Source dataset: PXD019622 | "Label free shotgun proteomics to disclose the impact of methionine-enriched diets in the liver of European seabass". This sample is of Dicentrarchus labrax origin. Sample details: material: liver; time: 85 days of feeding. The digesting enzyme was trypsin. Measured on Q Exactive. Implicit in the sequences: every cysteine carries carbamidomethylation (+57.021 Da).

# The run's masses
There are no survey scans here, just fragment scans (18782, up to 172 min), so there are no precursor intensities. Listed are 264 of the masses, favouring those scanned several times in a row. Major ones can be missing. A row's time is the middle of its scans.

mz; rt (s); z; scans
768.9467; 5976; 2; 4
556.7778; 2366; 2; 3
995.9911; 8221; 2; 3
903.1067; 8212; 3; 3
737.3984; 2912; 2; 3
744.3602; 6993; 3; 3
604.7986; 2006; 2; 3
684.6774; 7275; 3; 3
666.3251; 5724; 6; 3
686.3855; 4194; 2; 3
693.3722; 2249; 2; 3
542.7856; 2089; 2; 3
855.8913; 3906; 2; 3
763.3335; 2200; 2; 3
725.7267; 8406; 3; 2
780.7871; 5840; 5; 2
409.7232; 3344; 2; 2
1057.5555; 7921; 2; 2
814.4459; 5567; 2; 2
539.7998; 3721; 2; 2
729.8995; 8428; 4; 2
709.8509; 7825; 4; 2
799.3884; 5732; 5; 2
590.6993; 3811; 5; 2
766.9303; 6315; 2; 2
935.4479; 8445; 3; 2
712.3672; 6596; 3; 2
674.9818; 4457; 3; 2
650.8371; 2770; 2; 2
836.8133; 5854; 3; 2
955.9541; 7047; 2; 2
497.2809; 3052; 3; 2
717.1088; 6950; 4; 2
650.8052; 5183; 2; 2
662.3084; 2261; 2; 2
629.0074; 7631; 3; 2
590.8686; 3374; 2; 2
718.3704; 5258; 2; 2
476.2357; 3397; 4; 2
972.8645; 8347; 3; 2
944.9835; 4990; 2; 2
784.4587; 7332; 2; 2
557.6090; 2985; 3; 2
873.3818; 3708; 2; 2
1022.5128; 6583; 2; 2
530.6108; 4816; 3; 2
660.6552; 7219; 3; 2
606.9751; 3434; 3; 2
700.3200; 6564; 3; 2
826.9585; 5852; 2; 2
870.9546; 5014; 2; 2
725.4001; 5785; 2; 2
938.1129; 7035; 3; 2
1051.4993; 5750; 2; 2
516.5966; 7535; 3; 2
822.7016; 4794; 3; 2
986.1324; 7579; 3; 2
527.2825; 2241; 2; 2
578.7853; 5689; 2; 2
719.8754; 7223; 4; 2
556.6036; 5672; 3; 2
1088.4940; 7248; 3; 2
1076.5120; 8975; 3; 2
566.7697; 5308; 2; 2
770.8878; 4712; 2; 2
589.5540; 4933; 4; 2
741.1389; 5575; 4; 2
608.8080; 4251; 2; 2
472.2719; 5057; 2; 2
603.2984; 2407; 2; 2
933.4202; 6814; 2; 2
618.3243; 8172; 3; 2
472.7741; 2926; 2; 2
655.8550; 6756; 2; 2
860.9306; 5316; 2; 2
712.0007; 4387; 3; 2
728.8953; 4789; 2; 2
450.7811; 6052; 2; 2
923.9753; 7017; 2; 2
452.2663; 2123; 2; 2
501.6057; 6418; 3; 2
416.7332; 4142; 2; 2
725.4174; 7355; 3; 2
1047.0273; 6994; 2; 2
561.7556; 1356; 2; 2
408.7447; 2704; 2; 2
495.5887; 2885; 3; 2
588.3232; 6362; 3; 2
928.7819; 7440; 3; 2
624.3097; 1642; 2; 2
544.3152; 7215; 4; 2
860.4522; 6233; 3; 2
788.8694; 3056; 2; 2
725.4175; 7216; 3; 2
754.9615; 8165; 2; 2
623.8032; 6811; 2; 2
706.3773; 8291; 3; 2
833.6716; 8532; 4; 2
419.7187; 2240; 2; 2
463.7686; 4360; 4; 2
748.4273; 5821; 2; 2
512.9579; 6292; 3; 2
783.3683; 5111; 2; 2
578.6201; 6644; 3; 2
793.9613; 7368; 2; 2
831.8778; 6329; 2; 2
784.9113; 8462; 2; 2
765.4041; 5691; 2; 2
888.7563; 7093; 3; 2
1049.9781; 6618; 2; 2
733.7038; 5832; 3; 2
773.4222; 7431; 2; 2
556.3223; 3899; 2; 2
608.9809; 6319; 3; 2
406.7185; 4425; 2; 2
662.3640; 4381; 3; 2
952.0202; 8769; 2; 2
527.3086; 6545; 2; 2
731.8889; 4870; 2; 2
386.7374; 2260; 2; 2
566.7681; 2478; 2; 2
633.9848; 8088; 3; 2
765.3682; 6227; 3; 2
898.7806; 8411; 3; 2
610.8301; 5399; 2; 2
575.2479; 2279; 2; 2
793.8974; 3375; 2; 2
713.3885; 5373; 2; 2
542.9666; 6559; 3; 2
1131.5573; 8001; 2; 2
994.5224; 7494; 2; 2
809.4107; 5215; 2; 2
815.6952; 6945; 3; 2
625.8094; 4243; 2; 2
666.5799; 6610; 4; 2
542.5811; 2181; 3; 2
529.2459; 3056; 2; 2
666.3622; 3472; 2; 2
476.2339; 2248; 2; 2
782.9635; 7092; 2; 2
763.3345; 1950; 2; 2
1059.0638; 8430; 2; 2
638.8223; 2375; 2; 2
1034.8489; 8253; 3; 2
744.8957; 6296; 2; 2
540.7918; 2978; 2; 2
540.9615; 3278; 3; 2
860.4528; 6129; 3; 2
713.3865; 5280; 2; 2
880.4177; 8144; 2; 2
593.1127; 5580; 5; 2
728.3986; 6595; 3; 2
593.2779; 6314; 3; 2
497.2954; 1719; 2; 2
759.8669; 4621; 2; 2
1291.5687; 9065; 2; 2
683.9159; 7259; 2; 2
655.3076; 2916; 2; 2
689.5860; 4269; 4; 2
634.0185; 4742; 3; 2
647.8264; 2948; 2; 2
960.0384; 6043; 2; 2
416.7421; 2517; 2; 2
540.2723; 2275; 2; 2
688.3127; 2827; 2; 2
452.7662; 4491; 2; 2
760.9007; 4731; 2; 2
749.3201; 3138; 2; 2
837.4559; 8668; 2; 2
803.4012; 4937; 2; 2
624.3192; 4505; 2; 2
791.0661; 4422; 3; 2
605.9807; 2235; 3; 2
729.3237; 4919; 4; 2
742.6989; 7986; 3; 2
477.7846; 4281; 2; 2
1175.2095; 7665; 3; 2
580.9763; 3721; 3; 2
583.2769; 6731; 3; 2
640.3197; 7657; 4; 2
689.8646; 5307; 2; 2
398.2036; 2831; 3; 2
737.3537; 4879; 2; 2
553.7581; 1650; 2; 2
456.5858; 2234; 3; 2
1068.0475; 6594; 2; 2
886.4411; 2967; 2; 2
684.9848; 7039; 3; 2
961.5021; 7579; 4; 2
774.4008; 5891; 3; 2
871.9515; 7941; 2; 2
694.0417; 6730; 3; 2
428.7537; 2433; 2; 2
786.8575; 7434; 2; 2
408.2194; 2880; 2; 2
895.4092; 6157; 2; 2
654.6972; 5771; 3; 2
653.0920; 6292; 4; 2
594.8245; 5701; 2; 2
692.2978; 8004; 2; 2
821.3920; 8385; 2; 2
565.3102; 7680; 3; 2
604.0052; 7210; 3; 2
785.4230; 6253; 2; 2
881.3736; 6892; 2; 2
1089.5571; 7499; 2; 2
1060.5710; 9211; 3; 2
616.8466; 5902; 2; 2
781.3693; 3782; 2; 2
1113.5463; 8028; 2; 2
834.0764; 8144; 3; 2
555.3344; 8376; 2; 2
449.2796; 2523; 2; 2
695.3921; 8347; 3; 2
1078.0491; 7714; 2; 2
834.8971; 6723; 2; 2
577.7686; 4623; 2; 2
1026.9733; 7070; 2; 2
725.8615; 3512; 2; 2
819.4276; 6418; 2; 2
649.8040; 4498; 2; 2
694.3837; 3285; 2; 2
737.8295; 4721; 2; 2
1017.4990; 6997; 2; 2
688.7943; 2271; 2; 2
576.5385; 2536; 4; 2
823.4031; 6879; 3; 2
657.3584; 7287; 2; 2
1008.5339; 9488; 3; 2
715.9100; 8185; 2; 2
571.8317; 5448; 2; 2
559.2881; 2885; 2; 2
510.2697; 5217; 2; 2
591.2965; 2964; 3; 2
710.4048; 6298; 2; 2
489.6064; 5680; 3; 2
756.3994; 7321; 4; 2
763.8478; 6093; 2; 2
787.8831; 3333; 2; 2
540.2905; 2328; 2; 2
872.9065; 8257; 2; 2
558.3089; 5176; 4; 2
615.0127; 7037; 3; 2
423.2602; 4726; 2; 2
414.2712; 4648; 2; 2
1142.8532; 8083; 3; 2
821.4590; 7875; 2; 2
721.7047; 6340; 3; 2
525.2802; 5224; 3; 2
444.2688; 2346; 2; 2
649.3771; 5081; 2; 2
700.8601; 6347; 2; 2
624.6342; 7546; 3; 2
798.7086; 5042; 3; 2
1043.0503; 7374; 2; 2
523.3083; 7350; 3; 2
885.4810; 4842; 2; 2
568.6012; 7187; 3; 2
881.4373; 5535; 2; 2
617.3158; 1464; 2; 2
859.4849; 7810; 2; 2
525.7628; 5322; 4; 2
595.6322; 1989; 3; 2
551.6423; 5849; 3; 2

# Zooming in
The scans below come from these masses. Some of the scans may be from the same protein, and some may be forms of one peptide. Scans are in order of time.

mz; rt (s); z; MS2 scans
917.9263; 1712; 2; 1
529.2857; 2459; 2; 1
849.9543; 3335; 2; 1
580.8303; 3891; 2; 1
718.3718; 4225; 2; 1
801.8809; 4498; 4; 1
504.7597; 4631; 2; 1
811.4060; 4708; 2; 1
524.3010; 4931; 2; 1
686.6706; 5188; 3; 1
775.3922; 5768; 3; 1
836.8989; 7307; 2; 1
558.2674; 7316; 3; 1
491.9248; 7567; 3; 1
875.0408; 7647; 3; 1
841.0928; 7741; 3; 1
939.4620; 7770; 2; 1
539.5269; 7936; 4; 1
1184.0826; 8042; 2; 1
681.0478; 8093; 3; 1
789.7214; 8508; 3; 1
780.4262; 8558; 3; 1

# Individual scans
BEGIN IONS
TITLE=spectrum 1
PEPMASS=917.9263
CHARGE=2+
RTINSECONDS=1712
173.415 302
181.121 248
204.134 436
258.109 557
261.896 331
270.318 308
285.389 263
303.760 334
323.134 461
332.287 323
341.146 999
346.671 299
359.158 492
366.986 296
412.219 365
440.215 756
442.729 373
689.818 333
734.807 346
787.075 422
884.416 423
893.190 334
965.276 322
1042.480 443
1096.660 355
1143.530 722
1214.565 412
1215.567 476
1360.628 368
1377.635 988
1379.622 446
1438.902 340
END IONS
Peak annotations:
204.134  y2+ +GK
884.416  y8+
1042.480  y10+ +GT
1143.530  y11+ +T
1214.565  y12+ +A
1377.635  y13+ +Y
258.109  b3+ +EGA
359.158  b4+ +T
341.146  b4-H2O+
440.215  b5-H2O+
1215.567  y12+ iso1
Candidate: EGATVYATGTHAEVEDGK
Confidence in the match: fairly high
Next best: none
Source protein: Pyrroline-5-carboxylate reductase (pycr1b, A0A8C4GR59)

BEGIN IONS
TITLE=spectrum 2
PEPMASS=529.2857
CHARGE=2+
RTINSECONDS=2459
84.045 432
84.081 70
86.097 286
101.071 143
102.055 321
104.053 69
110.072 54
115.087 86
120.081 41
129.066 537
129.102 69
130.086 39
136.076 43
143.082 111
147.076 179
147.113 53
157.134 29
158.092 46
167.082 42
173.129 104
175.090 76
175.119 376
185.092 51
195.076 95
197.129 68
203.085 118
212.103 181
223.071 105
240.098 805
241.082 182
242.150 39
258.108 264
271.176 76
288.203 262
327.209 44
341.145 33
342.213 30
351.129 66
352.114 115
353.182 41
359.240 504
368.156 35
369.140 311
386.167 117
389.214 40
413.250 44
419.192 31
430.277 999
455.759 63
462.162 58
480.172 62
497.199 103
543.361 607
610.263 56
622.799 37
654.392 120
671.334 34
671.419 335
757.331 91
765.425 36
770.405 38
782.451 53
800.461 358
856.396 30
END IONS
Peak annotations:
175.119  y1+ +R
288.203  y2+ +L
359.240  y3+ +A
430.277  y4+ +A
543.361  y5+ +L
671.419  y6+ +Q
800.461  y7+ +E
258.108  b2+ +EQ
158.092  y1-NH3+
271.176  y2-NH3+
342.213  y3-NH3+
413.250  y4-NH3+
654.392  y6-NH3+
782.451  y7-H2O+
455.759  y8-H2O++
240.098  b2-H2O+
241.082  b2-NH3+
369.140  b3-H2O+
497.199  b4-H2O+
102.055  a1+
115.087  int AA-CO
143.082  int AA
242.150  int QL
368.156  int QEQ-H2O
386.167  int QEQ
84.045  imm(E-H2O)
86.097  imm(L/I)
101.071  imm(Q)
Candidate: EQEQLAALR
Confidence in the match: high
Next best: none
Source protein: ATPase inhibitor, mitochondrial (atp5if1b, A0A8P4KCX9)

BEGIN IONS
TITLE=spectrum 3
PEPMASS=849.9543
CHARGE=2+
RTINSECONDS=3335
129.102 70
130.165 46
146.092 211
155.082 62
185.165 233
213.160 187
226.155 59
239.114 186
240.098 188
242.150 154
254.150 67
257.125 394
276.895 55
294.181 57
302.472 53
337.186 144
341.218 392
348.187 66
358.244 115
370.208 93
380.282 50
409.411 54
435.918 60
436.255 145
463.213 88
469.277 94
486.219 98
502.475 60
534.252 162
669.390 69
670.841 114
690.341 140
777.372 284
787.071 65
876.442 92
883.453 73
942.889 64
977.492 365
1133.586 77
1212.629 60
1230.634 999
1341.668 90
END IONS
Peak annotations:
348.187  y4+
463.213  y5+ +N(deam)
534.252  y6+ +A
690.341  y8+ +GV
777.372  y9+ +S
876.442  y10+ +V
977.492  y11+ +T
1133.586  y13+ +GV
1230.634  y14+ +P
213.160  b2+ +VL
341.218  b3+ +Q
469.277  b4+ +Q
129.102  y1-H2O+
1212.629  y14-H2O+
1341.668  y15-NH3+
670.841  y15-H2O++
185.165  a2+
155.082  int PG
242.150  int LQ
254.150  int PGV
257.125  int QQ
370.208  int LQQ
Candidate: VLQQPGVTVSGVAN(deam)GSGK
Confidence in the match: high
Next best: none
Source protein: Pyrroline-5-carboxylate reductase (pycr1b, A0A8C4GR59)

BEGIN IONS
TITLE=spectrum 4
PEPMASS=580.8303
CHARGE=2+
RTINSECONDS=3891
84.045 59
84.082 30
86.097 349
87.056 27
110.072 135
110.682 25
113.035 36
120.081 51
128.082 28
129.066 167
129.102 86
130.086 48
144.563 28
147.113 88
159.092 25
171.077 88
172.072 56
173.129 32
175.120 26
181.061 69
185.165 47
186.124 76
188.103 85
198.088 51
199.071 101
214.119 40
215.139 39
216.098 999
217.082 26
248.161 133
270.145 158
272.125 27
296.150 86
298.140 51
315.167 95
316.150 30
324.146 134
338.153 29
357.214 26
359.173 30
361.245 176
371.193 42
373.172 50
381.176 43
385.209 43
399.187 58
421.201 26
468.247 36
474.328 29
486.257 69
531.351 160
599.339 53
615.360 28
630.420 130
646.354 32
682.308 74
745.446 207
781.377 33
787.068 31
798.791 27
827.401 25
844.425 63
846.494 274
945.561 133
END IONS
Peak annotations:
147.113  y1+ +K
248.161  y2+ +T
361.245  y3+ +L
474.328  y4+ +I
531.351  y5+ +G
630.420  y6+ +V
745.446  y7+ +D
846.494  y8+ +T
945.561  y9+ +V
216.098  b2+ +TN
315.167  b3+ +V
129.102  y1-H2O+
130.086  y1-NH3+
198.088  b2-H2O+
199.071  b2-NH3+
298.140  b3-NH3+
399.187  b4-NH3+
188.103  a2+
186.124  int NV-CO
214.119  int NV
215.139  int LT
217.082  int TD
272.125  int DVG
316.150  int VTD
373.172  int TDVG
385.209  int DVGI
84.082  imm(K-NH3)
86.097  imm(L/I)
87.056  imm(N)
Candidate: TNVTDVGILTK
Confidence in the match: high
Next best: none
Source protein: Retinol dehydrogenase 3 (LOC127378845, A0A8C4HDH0)
Another precursor seems to contribute: HWPFNVINDNTRPK (3+, m/z 579.97): b2+ 324.146, b3+ 421.201, y5+ 615.360, b5+ 682.308, b6+ 781.377, y7+ 844.425

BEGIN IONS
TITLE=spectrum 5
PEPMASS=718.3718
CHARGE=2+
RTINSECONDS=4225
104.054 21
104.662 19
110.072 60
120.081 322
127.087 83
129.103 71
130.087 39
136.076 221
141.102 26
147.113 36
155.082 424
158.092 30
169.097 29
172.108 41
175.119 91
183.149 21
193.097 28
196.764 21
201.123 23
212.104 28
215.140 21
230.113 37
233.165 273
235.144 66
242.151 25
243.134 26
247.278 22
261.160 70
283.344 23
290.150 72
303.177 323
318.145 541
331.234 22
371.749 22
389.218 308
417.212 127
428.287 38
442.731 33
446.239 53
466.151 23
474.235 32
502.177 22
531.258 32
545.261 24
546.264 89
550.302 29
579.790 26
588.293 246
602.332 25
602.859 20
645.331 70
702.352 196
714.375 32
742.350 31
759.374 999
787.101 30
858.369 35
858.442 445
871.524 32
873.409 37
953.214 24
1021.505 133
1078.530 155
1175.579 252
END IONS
Peak annotations:
175.119  y1+ +R
303.177  y3+ +GA
546.264  y5+ +QD
645.331  y6+ +V
702.352  y7+ +G
759.374  y8+ +G
858.442  y9+ +V
1021.505  y10+ +Y
1078.530  y11+ +G
1175.579  y12+ +P
588.293  y12++
261.160  b2+ +FL
158.092  y1-NH3+
742.350  y8-NH3+
531.258  y11-NH3++
233.165  a2+
127.087  int PG-CO
155.082  int PG
318.145  int PGY
417.212  int PGYV
474.235  int PGYVG
120.081  imm(F)
136.076  imm(Y)
Candidate: FLPGYVGGVQDGAR
Confidence in the match: high
Next best: none
Source protein: 7-dehydrocholesterol reductase (dhcr7, A0A8C4EA42)

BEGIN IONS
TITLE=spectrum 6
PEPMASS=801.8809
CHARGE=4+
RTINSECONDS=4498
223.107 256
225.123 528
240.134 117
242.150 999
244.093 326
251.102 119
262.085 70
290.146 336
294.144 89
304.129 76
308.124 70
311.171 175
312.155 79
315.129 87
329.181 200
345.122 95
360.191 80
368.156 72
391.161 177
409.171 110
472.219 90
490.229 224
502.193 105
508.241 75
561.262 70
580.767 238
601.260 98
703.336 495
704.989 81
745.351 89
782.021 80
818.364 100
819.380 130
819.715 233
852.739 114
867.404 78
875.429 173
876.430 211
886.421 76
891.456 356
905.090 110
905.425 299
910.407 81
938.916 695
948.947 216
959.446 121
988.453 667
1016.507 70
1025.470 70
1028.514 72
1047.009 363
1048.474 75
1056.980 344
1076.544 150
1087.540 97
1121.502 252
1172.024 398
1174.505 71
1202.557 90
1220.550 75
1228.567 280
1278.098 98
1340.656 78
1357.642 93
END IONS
Peak annotations:
290.146  y2+ +DR
490.229  y4+ +AE
561.262  y5+ +A
703.336  y7+ +AA
818.364  y8+ +D
580.767  y11++ +RGE
745.351  y14++ +LTD
910.407  y17++ +SNE
938.916  y18++ +G
988.453  y19++ +V
1056.980  y20++ +H
704.989  y20+++
1121.502  y21++ +E
1172.024  y22++ +T
1228.567  y23++ +L
819.380  y23+++
1278.098  y24++ +V
905.090  y26+++ +GT
959.446  y27+++ +Y
242.150  b2+ +LQ
329.181  b3+ +S
472.219  y4-H2O+
1048.474  y20-NH3++
225.123  b2-NH3+
311.171  b3-H2O+
312.155  b3-NH3+
223.107  int SY-CO
244.093  int NE
251.102  int SY
308.124  int SYG
368.156  int TEH
409.171  int SYGT
819.715  y23+++ iso1
905.425  y26+++ iso1
Candidate: LQSYGTVLTEHVGSNELTDRGEDAAAAEDR
Confidence in the match: high
Next best: none
Source protein: 2'-deoxynucleoside 5'-phosphate N-hydrolase 1 (DNPH1, A0A8P4K0T0)

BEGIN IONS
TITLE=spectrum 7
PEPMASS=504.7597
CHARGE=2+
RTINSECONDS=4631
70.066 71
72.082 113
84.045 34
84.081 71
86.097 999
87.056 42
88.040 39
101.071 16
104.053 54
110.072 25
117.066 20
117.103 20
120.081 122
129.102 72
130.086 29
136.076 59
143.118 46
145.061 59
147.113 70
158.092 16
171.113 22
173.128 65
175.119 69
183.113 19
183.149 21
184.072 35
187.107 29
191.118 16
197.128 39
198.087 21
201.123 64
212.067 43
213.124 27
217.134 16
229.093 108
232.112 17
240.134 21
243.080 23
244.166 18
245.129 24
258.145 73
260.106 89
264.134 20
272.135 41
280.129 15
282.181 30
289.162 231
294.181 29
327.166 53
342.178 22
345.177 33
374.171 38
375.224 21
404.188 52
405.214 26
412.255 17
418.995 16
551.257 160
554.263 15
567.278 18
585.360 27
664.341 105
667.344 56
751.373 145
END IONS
Peak annotations:
175.119  y1+ +R
289.162  y2+ +N
404.188  y3+ +N(deam)
551.257  y4+ +F
664.341  y5+ +L
751.373  y6+ +S
145.061  b2+ +SG
258.145  b3+ +L
345.177  b4+ +S
158.092  y1-NH3+
272.135  y2-NH3+
240.134  b3-H2O+
327.166  b4-H2O+
117.066  a2+
143.118  int GL-CO
171.113  int GL
173.128  int LS-CO
183.113  int LS-H2O
201.123  int LS
86.097  imm(L/I)
87.056  imm(N)
120.081  imm(F)
Candidate: SGLSLFN(deam)NR
Confidence in the match: high
Next best: none
Source protein: Pyrroline-5-carboxylate reductase (pycr1b, A0A8C4GR59)

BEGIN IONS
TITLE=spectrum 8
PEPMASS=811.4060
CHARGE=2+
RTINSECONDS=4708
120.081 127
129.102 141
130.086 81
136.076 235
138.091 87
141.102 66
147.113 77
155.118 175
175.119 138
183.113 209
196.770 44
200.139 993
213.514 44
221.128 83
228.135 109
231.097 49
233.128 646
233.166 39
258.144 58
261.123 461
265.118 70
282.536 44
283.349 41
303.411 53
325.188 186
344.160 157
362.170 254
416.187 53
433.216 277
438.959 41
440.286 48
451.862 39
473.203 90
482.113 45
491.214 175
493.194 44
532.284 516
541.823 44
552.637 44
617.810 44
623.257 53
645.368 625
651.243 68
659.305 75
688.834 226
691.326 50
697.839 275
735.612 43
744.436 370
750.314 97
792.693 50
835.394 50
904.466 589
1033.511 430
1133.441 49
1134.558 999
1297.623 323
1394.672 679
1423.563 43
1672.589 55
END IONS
Peak annotations:
175.119  y1+ +R
433.216  y4+ +NSG
532.284  y5+ +V
645.368  y6+ +I
744.436  y7+ +V
904.466  y8+ +C
1033.511  y9+ +E
1134.558  y10+ +T
1297.623  y11+ +Y
1394.672  y12+ +P
697.839  y12++
228.135  b2+ +NL
325.188  b3+ +P
416.187  y4-NH3+
688.834  y12-H2O++
200.139  a2+
231.097  int TE
233.128  int PY-CO
261.123  int PY
265.118  int YT
344.160  int PYT-H2O
362.170  int PYT
491.214  int PYTE
651.243  int PYTEC
750.314  int PYTECV
136.076  imm(Y)
Candidate: NLPYTECVIVNSGR
Confidence in the match: high
Next best: none
Source protein: Peptidyl-prolyl cis-trans isomerase (ppic, A0A8P4GAT6)

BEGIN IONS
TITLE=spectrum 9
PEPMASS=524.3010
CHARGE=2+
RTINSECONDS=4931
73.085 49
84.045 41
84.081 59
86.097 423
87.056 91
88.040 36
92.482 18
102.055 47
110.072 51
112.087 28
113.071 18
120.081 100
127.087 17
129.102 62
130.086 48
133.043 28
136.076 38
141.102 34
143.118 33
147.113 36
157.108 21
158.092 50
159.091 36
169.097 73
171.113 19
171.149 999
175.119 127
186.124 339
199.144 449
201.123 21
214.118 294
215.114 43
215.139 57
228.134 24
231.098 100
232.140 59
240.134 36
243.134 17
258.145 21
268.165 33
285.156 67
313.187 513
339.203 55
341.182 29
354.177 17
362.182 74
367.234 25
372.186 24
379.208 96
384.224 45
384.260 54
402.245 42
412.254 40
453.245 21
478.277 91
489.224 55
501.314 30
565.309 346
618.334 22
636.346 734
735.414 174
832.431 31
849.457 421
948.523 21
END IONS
Peak annotations:
175.119  y1+ +R
232.140  y2+ +G
379.208  y3+ +F
478.277  y4+ +V
565.309  y5+ +S
636.346  y6+ +A
735.414  y7+ +V
849.457  y8+ +N
948.523  y9+ +V
199.144  b2+ +VV
313.187  b3+ +N
412.254  b4+ +V
157.108  y1-H2O+
158.092  y1-NH3+
215.114  y2-NH3+
362.182  y3-NH3+
618.334  y6-H2O+
832.431  y8-NH3+
171.149  a2+
384.260  a4+
143.118  int VA-CO
171.113  int VA
186.124  int VN-CO
214.118  int VN
240.134  int VAS-H2O
258.145  int VAS
285.156  int NVA
372.186  int NVAS
384.224  int VNVA
87.056  imm(N)
112.087  imm(R-NH3)
120.081  imm(F)
Candidate: VVNVASVFGR
Confidence in the match: high
Next best: none
Source protein: Retinol dehydrogenase 3 (LOC127378845, A0A8C4HDH0)

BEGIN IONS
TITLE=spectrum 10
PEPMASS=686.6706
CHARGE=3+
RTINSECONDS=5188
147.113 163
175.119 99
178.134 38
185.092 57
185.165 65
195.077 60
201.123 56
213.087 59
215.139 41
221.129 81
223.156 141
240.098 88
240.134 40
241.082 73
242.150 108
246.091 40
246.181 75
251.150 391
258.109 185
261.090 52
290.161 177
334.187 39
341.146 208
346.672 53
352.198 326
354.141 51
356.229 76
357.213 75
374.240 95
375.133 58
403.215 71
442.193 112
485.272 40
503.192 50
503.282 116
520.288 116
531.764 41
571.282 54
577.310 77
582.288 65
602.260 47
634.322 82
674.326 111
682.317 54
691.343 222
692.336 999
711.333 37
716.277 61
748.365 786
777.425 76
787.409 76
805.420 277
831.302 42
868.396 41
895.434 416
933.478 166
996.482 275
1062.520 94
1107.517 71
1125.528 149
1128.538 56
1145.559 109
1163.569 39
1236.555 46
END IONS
Peak annotations:
147.113  y1+ +K
246.181  y2+ +V
374.240  y3+ +Q
503.282  y4+ +E
634.322  y5+ +M
691.343  y6+ +G
748.365  y7+ +G
895.434  y8+ +F
996.482  y9+ +T
1125.528  y10+ +E
251.150  b2+ +HL
352.198  b3+ +T
520.288  b5+ +PA
577.310  b6+ +G
692.336  b7+ +D
346.672  b7++
805.420  b8+ +L
403.215  b8++
933.478  b9+ +Q
1062.520  b10+ +E
531.764  b10++
1163.569  b11+ +T
582.288  b11++
356.229  y3-H2O+
357.213  y3-NH3+
485.272  y4-H2O+
1107.517  y10-H2O+
1236.555  y11-NH3+
334.187  b3-H2O+
674.326  b7-H2O+
787.409  b8-H2O+
1145.559  b11-H2O+
223.156  a2+
777.425  a8+
215.139  int LT
240.098  int QE-H2O
242.150  int LQ
246.091  int GGM
258.109  int QE
261.090  int ME
341.146  int PAGD
375.133  int GGME
Candidate: HLTPAGDLQETFGGMEQVK
Confidence in the match: high
Next best: none
Source protein: Presequence protease, mitochondrial (pitrm1, A0A8C4ICH9)

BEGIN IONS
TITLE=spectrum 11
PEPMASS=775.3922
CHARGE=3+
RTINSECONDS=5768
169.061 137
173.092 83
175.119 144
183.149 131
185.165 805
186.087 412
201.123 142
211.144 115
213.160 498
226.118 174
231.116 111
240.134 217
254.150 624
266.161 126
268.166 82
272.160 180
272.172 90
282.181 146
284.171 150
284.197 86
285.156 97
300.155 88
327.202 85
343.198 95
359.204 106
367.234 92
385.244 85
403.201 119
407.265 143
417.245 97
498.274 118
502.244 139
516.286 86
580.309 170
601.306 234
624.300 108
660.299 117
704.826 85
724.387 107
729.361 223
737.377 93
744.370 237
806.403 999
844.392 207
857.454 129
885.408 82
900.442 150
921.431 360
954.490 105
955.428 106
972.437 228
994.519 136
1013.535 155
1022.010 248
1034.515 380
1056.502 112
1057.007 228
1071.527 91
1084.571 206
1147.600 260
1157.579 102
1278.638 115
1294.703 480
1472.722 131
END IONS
Peak annotations:
284.171  y2+ +HK
502.244  y4+ +SM
744.370  y6+ +LE
857.454  y7+ +L
994.519  y8+ +H
1157.579  y9+ +Y
1472.722  y12+ +SDL
885.408  y14++ +CH
1056.502  y18++
213.160  b2+ +IV
284.197  b3+ +A
385.244  b4+ +T
266.161  y2-H2O+
367.234  b4-H2O+
185.165  a2+
254.150  int VAT-H2O
272.160  int VAT
343.198  int VATA
1057.007  y18++ iso1
Candidate: IVATAVCHSDLYHLLESMHK
Confidence in the match: high
Next best: none
Source protein: Enoyl reductase (ER) domain-containing protein (A0A8P4G658)

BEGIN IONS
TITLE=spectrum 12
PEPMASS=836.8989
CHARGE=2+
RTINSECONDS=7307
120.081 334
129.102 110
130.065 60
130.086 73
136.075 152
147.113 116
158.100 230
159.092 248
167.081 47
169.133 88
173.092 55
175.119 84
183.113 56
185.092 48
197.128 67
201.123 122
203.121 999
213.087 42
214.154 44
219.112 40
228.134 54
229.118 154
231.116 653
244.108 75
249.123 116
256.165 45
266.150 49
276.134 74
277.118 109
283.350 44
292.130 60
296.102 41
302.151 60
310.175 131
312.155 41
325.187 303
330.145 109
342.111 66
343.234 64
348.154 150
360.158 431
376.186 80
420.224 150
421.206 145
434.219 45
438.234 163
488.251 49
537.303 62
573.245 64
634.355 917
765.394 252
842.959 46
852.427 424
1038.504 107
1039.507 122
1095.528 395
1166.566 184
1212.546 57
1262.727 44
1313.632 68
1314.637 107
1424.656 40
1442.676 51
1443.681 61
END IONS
Peak annotations:
147.113  y1+ +K
310.175  y2+ +Y
438.234  y3+ +Q
537.303  y4+ +V
634.355  y5+ +P
765.394  y6+ +M
852.427  y7+ +S
1038.504  y8+ +W
1095.528  y9+ +G
1166.566  y10+ +A
1313.632  y11+ +F
1442.676  y12+ +E
231.116  b2+ +MV
360.158  b3+ +E
129.102  y1-H2O+
130.086  y1-NH3+
420.224  y3-H2O+
421.206  y3-NH3+
1424.656  y12-H2O+
203.121  a2+
169.133  int PV-CO
197.128  int PV
201.123  int VE-CO
219.112  int FA
228.134  int VQ
229.118  int VE
244.108  int GW
249.123  int EF-CO
276.134  int FAG
277.118  int EF
292.130  int QY
325.187  int PVQ
330.145  int EFA-H2O
348.154  int EFA
376.186  int VEF
488.251  int PVQY
120.081  imm(F)
136.075  imm(Y)
159.092  imm(W)
1039.507  y8+ iso1
1314.637  y11+ iso1
1443.681  y12+ iso1
Candidate: MVEFAGWSMPVQYK
Confidence in the match: high
Next best: none
Source protein: Aminomethyltransferase (amt, A0A8P4G6J8)

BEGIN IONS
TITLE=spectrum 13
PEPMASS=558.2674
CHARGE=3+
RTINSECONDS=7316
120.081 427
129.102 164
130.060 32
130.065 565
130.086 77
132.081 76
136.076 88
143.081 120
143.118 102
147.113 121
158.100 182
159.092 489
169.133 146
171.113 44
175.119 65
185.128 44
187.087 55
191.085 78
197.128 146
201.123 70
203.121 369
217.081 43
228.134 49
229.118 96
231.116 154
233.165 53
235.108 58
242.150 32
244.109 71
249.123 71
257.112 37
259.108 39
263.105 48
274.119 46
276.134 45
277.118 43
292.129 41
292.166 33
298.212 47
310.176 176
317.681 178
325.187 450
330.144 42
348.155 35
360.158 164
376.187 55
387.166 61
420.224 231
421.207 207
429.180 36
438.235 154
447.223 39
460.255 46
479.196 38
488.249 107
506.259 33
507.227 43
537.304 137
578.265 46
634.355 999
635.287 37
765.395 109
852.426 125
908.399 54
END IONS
The same neutral mass as scan 12, at another charge and at about the same time. Recurring here: scan 12's b3+, y1+, y2+, y3+, y4+, y5+, y6+ and y7+.
Peak annotations:
147.113  y1+ +K
310.176  y2+ +Y
438.235  y3+ +Q
537.304  y4+ +V
634.355  y5+ +P
317.681  y5++
765.395  y6+ +M
852.426  y7+ +S
231.116  b2+ +MV
360.158  b3+ +E
507.227  b4+ +F
578.265  b5+ +A
635.287  b6+ +G
908.399  b8+ +WS
129.102  y1-H2O+
130.086  y1-NH3+
292.166  y2-H2O+
420.224  y3-H2O+
421.207  y3-NH3+
203.121  a2+
169.133  int PV-CO
197.128  int PV
201.123  int VE-CO
228.134  int VQ
229.118  int VE
244.109  int GW
249.123  int EF-CO
259.108  int EF-H2O
274.119  int WS
276.134  int FAG
277.118  int EF
292.129  int QY
325.187  int PVQ
330.144  int EFA-H2O
348.155  int EFA
376.187  int VEF
447.223  int VEFA
488.249  int PVQY
120.081  imm(F)
136.076  imm(Y)
159.092  imm(W)
Candidate: MVEFAGWSMPVQYK
Confidence in the match: high
Next best: none
Source protein: Aminomethyltransferase (amt, A0A8P4G6J8)

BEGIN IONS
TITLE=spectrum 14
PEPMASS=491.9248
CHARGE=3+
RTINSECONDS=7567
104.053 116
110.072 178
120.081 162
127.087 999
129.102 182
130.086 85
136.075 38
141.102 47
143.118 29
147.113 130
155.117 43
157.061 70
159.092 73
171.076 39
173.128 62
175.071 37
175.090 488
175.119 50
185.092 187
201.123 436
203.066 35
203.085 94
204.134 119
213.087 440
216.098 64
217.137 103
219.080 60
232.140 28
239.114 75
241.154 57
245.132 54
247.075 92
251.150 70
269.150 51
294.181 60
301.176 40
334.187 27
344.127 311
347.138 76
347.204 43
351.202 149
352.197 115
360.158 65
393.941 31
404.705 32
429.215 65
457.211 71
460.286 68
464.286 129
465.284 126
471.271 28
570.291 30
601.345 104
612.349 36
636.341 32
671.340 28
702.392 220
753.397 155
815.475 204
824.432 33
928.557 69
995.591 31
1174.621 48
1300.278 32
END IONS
Peak annotations:
147.113  y1+ +K
204.134  y2+ +G
351.202  y3+ +F
464.286  y4+ +L
601.345  y5+ +H
301.176  y5++
702.392  y6+ +T
815.475  y7+ +I
928.557  y8+ +I
1174.621  y10+ +DM
636.341  y11++ +P
203.085  b2+ +AM
129.102  y1-H2O+
130.086  y1-NH3+
175.090  a2+
334.187  int ITH-H2O
344.127  int MPD
352.197  int ITH
360.158  int DMI
457.211  int PDMI
465.284  int IITH
570.291  int PDMII
671.340  int PDMIIT
104.053  imm(M)
110.072  imm(H)
120.081  imm(F)
Candidate: AMPDMIITHLFGK
Confidence in the match: high
Next best: none
Source protein: N-myc downstream regulated 1a (ndrg1a, A0A8C4I191)

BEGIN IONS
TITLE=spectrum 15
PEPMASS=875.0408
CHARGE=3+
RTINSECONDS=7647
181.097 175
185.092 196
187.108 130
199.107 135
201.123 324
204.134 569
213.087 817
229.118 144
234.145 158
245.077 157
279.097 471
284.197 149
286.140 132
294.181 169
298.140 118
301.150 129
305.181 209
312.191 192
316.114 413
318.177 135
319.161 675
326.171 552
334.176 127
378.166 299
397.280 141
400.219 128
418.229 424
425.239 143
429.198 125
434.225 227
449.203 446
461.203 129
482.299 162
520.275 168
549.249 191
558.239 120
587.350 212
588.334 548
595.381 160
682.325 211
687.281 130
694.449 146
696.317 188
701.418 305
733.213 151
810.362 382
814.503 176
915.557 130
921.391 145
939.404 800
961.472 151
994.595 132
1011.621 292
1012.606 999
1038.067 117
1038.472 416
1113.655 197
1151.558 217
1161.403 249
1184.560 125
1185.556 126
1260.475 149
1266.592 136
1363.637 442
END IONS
Peak annotations:
234.145  y2+ +SK
305.181  y3+ +A
434.225  y4+ +E
549.249  y5+ +D
696.317  y6+ +F
810.362  y7+ +N
939.404  y8+ +E
1038.472  y9+ +V
1151.558  y10+ +L
1266.592  y11+ +D
1363.637  y12+ +P
682.325  y12++
316.114  b3+ +AED
429.198  b4+ +I
558.239  b5+ +E
687.281  b6+ +E
1161.403  b10+
1260.475  b11+ +V
921.391  y8-H2O+
461.203  y8-H2O++
326.171  int PDL
425.239  int VPDL
Candidate: AEDIEEEDDDVPDLVENFDEASK
Confidence in the match: high
Next best: none
Source protein: Transcription factor BTF3 (btf3l4, A0A8P4KBV4)

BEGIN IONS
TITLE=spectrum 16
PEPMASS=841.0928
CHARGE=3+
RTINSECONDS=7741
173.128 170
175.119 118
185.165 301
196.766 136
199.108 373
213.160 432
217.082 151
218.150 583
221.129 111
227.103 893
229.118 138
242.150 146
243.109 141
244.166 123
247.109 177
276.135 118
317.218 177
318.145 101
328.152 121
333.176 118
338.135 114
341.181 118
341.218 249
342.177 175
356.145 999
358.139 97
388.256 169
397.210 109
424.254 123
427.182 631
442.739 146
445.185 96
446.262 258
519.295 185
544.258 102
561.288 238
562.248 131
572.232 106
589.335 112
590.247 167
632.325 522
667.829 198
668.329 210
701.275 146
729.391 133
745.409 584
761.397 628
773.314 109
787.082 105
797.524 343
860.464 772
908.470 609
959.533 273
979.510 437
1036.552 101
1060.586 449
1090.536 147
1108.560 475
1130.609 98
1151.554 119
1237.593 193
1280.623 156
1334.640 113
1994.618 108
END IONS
Peak annotations:
218.150  y2+ +AK
317.218  y3+ +V
388.256  y4+ +A
519.295  y5+ +M
761.397  y7+ +NQ
860.464  y8+ +V
959.533  y9+ +V
1060.586  y10+ +T
213.160  b2+ +VL
341.218  b3+ +Q
589.335  b5+ +FT
668.329  y12-NH3++
729.391  b7-H2O+
1280.623  b12-H2O+
185.165  a2+
242.150  int AVA
342.177  int VNQ
445.185  int NQMA
Candidate: VLQFTGTSTFSEYTVVNQMAVAK
Confidence in the match: high
Next best: none
Source protein: Enoyl reductase (ER) domain-containing protein (A0A8P4G658)

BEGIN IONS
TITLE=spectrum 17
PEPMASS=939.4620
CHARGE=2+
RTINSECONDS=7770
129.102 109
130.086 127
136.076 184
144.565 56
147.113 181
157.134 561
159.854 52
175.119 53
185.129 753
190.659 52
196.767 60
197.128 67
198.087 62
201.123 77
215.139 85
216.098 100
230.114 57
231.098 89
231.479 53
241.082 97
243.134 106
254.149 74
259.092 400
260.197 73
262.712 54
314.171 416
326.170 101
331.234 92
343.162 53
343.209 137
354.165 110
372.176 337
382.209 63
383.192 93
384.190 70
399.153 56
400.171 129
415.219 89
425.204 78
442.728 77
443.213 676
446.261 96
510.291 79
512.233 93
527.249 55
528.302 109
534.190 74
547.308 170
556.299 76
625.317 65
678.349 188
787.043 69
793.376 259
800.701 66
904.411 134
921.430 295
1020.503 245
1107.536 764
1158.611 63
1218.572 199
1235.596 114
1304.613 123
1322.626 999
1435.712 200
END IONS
Peak annotations:
147.113  y1+ +K
260.197  y2+ +L
331.234  y3+ +A
446.261  y4+ +D
547.308  y5+ +T
678.349  y6+ +M
793.376  y7+ +D
921.430  y8+ +Q
1020.503  y9+ +V
1107.536  y10+ +S
1235.596  y11+ +Q
1322.626  y12+ +S
1435.712  y13+ +I
185.129  b2+ +AL
314.171  b3+ +E
443.213  b4+ +E
556.299  b5+ +I
129.102  y1-H2O+
130.086  y1-NH3+
904.411  y8-NH3+
1218.572  y11-NH3+
1304.613  y12-H2O+
425.204  b4-H2O+
625.317  b6-H2O+
157.134  a2+
415.219  a4+
528.302  a5+
198.087  int SQ-H2O
201.123  int IS
215.139  int LE-CO
216.098  int SQ
231.098  int EE-CO
241.082  int EE-H2O
243.134  int LE
259.092  int EE
343.162  int VQD
354.165  int LEE-H2O
372.176  int LEE
Candidate: ALEEISQSVQDMTDALK
Confidence in the match: high
Next best: none
Source protein: Indoleamine 2,3-dioxygenase 1 (ido1, A0A8C4HA77)

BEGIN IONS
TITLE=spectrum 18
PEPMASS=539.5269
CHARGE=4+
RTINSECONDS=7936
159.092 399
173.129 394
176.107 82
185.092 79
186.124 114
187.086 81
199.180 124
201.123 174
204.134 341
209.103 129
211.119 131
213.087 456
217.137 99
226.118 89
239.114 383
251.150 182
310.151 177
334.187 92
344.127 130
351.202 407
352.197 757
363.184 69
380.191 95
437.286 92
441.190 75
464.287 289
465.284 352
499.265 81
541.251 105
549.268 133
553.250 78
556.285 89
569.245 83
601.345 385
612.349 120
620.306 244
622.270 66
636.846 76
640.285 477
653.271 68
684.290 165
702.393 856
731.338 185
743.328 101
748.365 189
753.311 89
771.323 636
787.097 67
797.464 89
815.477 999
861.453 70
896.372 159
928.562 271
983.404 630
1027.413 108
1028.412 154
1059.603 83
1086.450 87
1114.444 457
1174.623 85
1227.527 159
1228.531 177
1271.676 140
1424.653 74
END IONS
Compared with scan 14, the neutral mass is about 681.33 Da heavier. The peaks in common include scan 14's y2+, y3+, y4+, y5+, y6+, y7+, y8+ and y10+.
Peak annotations:
204.134  y2+ +GK
351.202  y3+ +F
176.107  y3++
464.287  y4+ +L
601.345  y5+ +H
702.393  y6+ +T
815.477  y7+ +I
928.562  y8+ +I
1059.603  y9+ +M
1174.623  y10+ +D
1271.676  y11+ +P
201.123  b2+ +IS
1227.527  b11+
186.124  y2-H2O+
797.464  y7-H2O+
173.129  a2+
310.151  int THA
334.187  int ITH-H2O
344.127  int MPD
352.197  int ITH
441.190  int THAM
465.284  int IITH
499.265  int THLF
159.092  imm(W)
1228.531  b11+ iso1
Candidate: ISGWTHAMPDMIITHLFGK
Confidence in the match: high
Next best: none
Source protein: N-myc downstream regulated 1a (ndrg1a, A0A8C4I191)

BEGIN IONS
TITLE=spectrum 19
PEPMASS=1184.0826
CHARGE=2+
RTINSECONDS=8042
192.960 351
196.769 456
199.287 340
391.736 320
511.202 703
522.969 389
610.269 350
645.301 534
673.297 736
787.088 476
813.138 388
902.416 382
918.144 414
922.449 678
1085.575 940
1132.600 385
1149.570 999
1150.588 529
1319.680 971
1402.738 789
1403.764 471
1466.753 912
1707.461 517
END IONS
Peak annotations:
511.202  y4+
610.269  y5+ +V
922.449  y9+
1149.570  y12+ +GAV
1319.680  y14+ +GL
1466.753  y15+ +F
1085.575  y12-CH4SO+
Candidate: VEPGSTCAVFGLGAVGLAAVM(ox)GCK
Confidence in the match: fairly high
Next best: none
Source protein: Enoyl reductase (ER) domain-containing protein (A0A8P4G658)

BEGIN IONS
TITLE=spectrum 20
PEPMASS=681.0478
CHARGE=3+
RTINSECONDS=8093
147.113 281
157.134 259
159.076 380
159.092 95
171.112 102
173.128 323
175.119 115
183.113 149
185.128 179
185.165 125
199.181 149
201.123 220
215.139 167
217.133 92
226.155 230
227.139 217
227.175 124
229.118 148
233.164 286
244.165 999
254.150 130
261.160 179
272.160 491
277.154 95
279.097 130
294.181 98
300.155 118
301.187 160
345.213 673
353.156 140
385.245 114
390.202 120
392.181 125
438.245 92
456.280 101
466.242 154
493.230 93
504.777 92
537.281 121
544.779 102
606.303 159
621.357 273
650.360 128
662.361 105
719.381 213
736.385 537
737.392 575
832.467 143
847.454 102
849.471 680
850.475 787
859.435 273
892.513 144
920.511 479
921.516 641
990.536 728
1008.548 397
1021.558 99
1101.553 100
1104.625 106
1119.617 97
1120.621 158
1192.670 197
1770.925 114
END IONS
Peak annotations:
147.113  y1+ +K
244.165  y2+ +P
345.213  y3+ +T
621.357  y5+ +YL
736.385  y6+ +D
849.471  y7+ +L
920.511  y8+ +A
1120.621  y10+ +SL
159.076  b2+ +SA
272.160  b3+ +L
385.245  b4+ +L
456.280  b5+ +A
737.392  b8+ +SHG
850.475  b9+ +I
921.516  b10+ +A
1008.548  b11+ +S
504.777  b11++
1192.670  b13+ +LA
226.155  y2-H2O+
227.139  y2-NH3+
254.150  b3-H2O+
662.361  b7-H2O+
719.381  b8-H2O+
832.467  b9-H2O+
990.536  b11-H2O+
157.134  int AL-CO
171.112  int GI
173.128  int SL-CO
183.113  int SL-H2O
185.128  int AL
199.181  int LL-CO
201.123  int SL
215.139  int LT
227.175  int LL
229.118  int LD
277.154  int YL
279.097  int DY
300.155  int ALD
353.156  int ASHG
392.181  int LDY
493.230  int DYLT
Candidate: SALLASHGIASLALDYLTPK
Confidence in the match: high
Next best: none
Source protein: Acyl-coenzyme A thioesterase 4 (LOC127353894, A0A8C4ESF6)

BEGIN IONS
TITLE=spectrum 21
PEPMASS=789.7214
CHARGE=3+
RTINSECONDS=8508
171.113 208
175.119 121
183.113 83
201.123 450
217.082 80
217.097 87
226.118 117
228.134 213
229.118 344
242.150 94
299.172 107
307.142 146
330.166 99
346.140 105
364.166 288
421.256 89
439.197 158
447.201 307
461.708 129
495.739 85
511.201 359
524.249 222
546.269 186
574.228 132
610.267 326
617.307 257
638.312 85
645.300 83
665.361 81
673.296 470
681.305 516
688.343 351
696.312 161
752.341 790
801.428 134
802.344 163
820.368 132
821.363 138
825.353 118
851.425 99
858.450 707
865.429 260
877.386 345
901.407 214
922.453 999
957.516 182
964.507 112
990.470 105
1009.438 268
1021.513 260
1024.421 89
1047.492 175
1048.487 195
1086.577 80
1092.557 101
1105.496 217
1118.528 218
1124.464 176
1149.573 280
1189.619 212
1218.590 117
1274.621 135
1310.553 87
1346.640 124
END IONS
The same neutral mass as scan 19, in a different charge state, but 8 min later. Recurring here: that scan's y4+, y5+, y9+ and y12+.
Peak annotations:
307.142  y2+ +CK
364.166  y3+ +G
511.201  y4+ +M(ox)
610.267  y5+ +V
681.305  y6+ +A
752.341  y7+ +A
865.429  y8+ +L
922.453  y9+ +G
1021.513  y10+ +V
1092.557  y11+ +A
1149.573  y12+ +G
229.118  b2+ +VE
802.344  b8+
901.407  b9+ +V
1048.487  b10+ +F
1105.496  b11+ +G
1218.590  b12+ +L
1346.640  b14+ +GA
447.201  y4-CH4SO+
546.269  y5-CH4SO+
617.307  y6-CH4SO+
688.343  y7-CH4SO+
801.428  y8-CH4SO+
858.450  y9-CH4SO+
957.516  y10-CH4SO+
201.123  a2+
171.113  int AV
228.134  int GLG
242.150  int LGA
299.172  int GLGA
574.228  int PGSTCA
Candidate: VEPGSTCAVFGLGAVGLAAVM(ox)GCK
Confidence in the match: high
Next best: none
Source protein: Enoyl reductase (ER) domain-containing protein (A0A8P4G658)

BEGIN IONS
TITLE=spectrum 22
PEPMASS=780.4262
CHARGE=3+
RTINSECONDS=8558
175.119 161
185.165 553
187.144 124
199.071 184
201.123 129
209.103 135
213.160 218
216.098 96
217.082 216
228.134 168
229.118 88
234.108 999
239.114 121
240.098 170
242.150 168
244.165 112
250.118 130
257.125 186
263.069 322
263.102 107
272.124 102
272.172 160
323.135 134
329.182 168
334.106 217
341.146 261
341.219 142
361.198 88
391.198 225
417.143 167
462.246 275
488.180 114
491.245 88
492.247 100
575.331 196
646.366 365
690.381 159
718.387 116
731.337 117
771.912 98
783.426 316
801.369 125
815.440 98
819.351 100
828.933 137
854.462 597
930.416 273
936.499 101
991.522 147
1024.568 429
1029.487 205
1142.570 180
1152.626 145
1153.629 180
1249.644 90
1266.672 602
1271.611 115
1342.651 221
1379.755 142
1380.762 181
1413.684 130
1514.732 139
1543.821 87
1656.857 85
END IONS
Peak annotations:
175.119  y1+ +R
361.198  y2+ +W
462.246  y3+ +T
575.331  y4+ +L
646.366  y5+ +A
783.426  y6+ +H
854.462  y7+ +A
1024.568  y9+ +GI
1152.626  y10+ +Q
1266.672  y11+ +N
1379.755  y12+ +I
690.381  y12++
771.912  y13++ +Y
1656.857  y14+ +N
828.933  y14++
213.160  b2+ +VL
341.219  b3+ +Q
1249.644  y11-NH3+
991.522  y17-NH3++
185.165  a2+
242.150  int GIA
329.182  int TLN
391.198  int LNY
492.247  int TLNY
1153.629  y10+ iso1
1380.762  y12+ iso1
Candidate: VLQQTLNYINQGIAHALTWR
Confidence in the match: high
Next best: none
Source protein: Importin 7 (ipo7, A0A8C4EP22)

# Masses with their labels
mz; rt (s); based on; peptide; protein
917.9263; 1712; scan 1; EGATVYATGTHAEVEDGK; pycr1b
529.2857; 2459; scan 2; EQEQLAALR; atp5if1b
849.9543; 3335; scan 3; VLQQPGVTVSGVAN(deam)GSGK; pycr1b
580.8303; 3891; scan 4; TNVTDVGILTK; Retinol dehydrogenase 3 (A0A8C4HDH0)
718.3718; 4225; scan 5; FLPGYVGGVQDGAR; dhcr7
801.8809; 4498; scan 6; LQSYGTVLTEHVGSNELTDRGEDAAAAEDR; DNPH1
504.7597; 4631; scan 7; SGLSLFN(deam)NR; pycr1b
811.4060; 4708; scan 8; NLPYTECVIVNSGR; ppic
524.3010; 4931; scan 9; VVNVASVFGR; Retinol dehydrogenase 3 (A0A8C4HDH0)
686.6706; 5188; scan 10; HLTPAGDLQETFGGMEQVK; pitrm1
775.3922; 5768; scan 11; IVATAVCHSDLYHLLESMHK; Enoyl reductase (ER) domain-containing protein (A0A8P4G658)
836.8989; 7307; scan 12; MVEFAGWSMPVQYK; amt
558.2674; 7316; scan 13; MVEFAGWSMPVQYK; amt
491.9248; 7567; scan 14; AMPDMIITHLFGK; ndrg1a
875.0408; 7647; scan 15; AEDIEEEDDDVPDLVENFDEASK; btf3l4
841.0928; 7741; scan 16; VLQFTGTSTFSEYTVVNQMAVAK; Enoyl reductase (ER) domain-containing protein (A0A8P4G658)
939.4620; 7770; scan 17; ALEEISQSVQDMTDALK; ido1
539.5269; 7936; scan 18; ISGWTHAMPDMIITHLFGK; ndrg1a
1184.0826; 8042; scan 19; VEPGSTCAVFGLGAVGLAAVM(ox)GCK; Enoyl reductase (ER) domain-containing protein (A0A8P4G658)
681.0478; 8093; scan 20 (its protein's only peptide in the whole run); SALLASHGIASLALDYLTPK; Acyl-coenzyme A thioesterase 4 (A0A8C4ESF6) (rests on one peptide)
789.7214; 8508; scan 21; VEPGSTCAVFGLGAVGLAAVM(ox)GCK; Enoyl reductase (ER) domain-containing protein (A0A8P4G658)
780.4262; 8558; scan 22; VLQQTLNYINQGIAHALTWR; ipo7

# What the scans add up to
- Scans 1, 3 and 7: 3 peptides of Pyrroline-5-carboxylate reductase (pycr1b, A0A8C4GR59). These scans cover residues 144-161 and 304-330 of its 337 residues.
- Scans 4 and 9: 2 peptides of Retinol dehydrogenase 3 (LOC127378845, A0A8C4HDH0). These scans cover residues 159-168 and 211-221 of its 319 residues.
- Scans 11, 16, 19 and 21: 3 peptides of Enoyl reductase (ER) domain-containing protein (A0A8P4G658). These scans cover residues 74-93, 171-193 and 223-246 of its 410 residues.
- Scans 14 and 18: 2 peptides of N-myc downstream regulated 1a (ndrg1a, A0A8C4I191). These scans cover residues 284-302 of its 504 residues.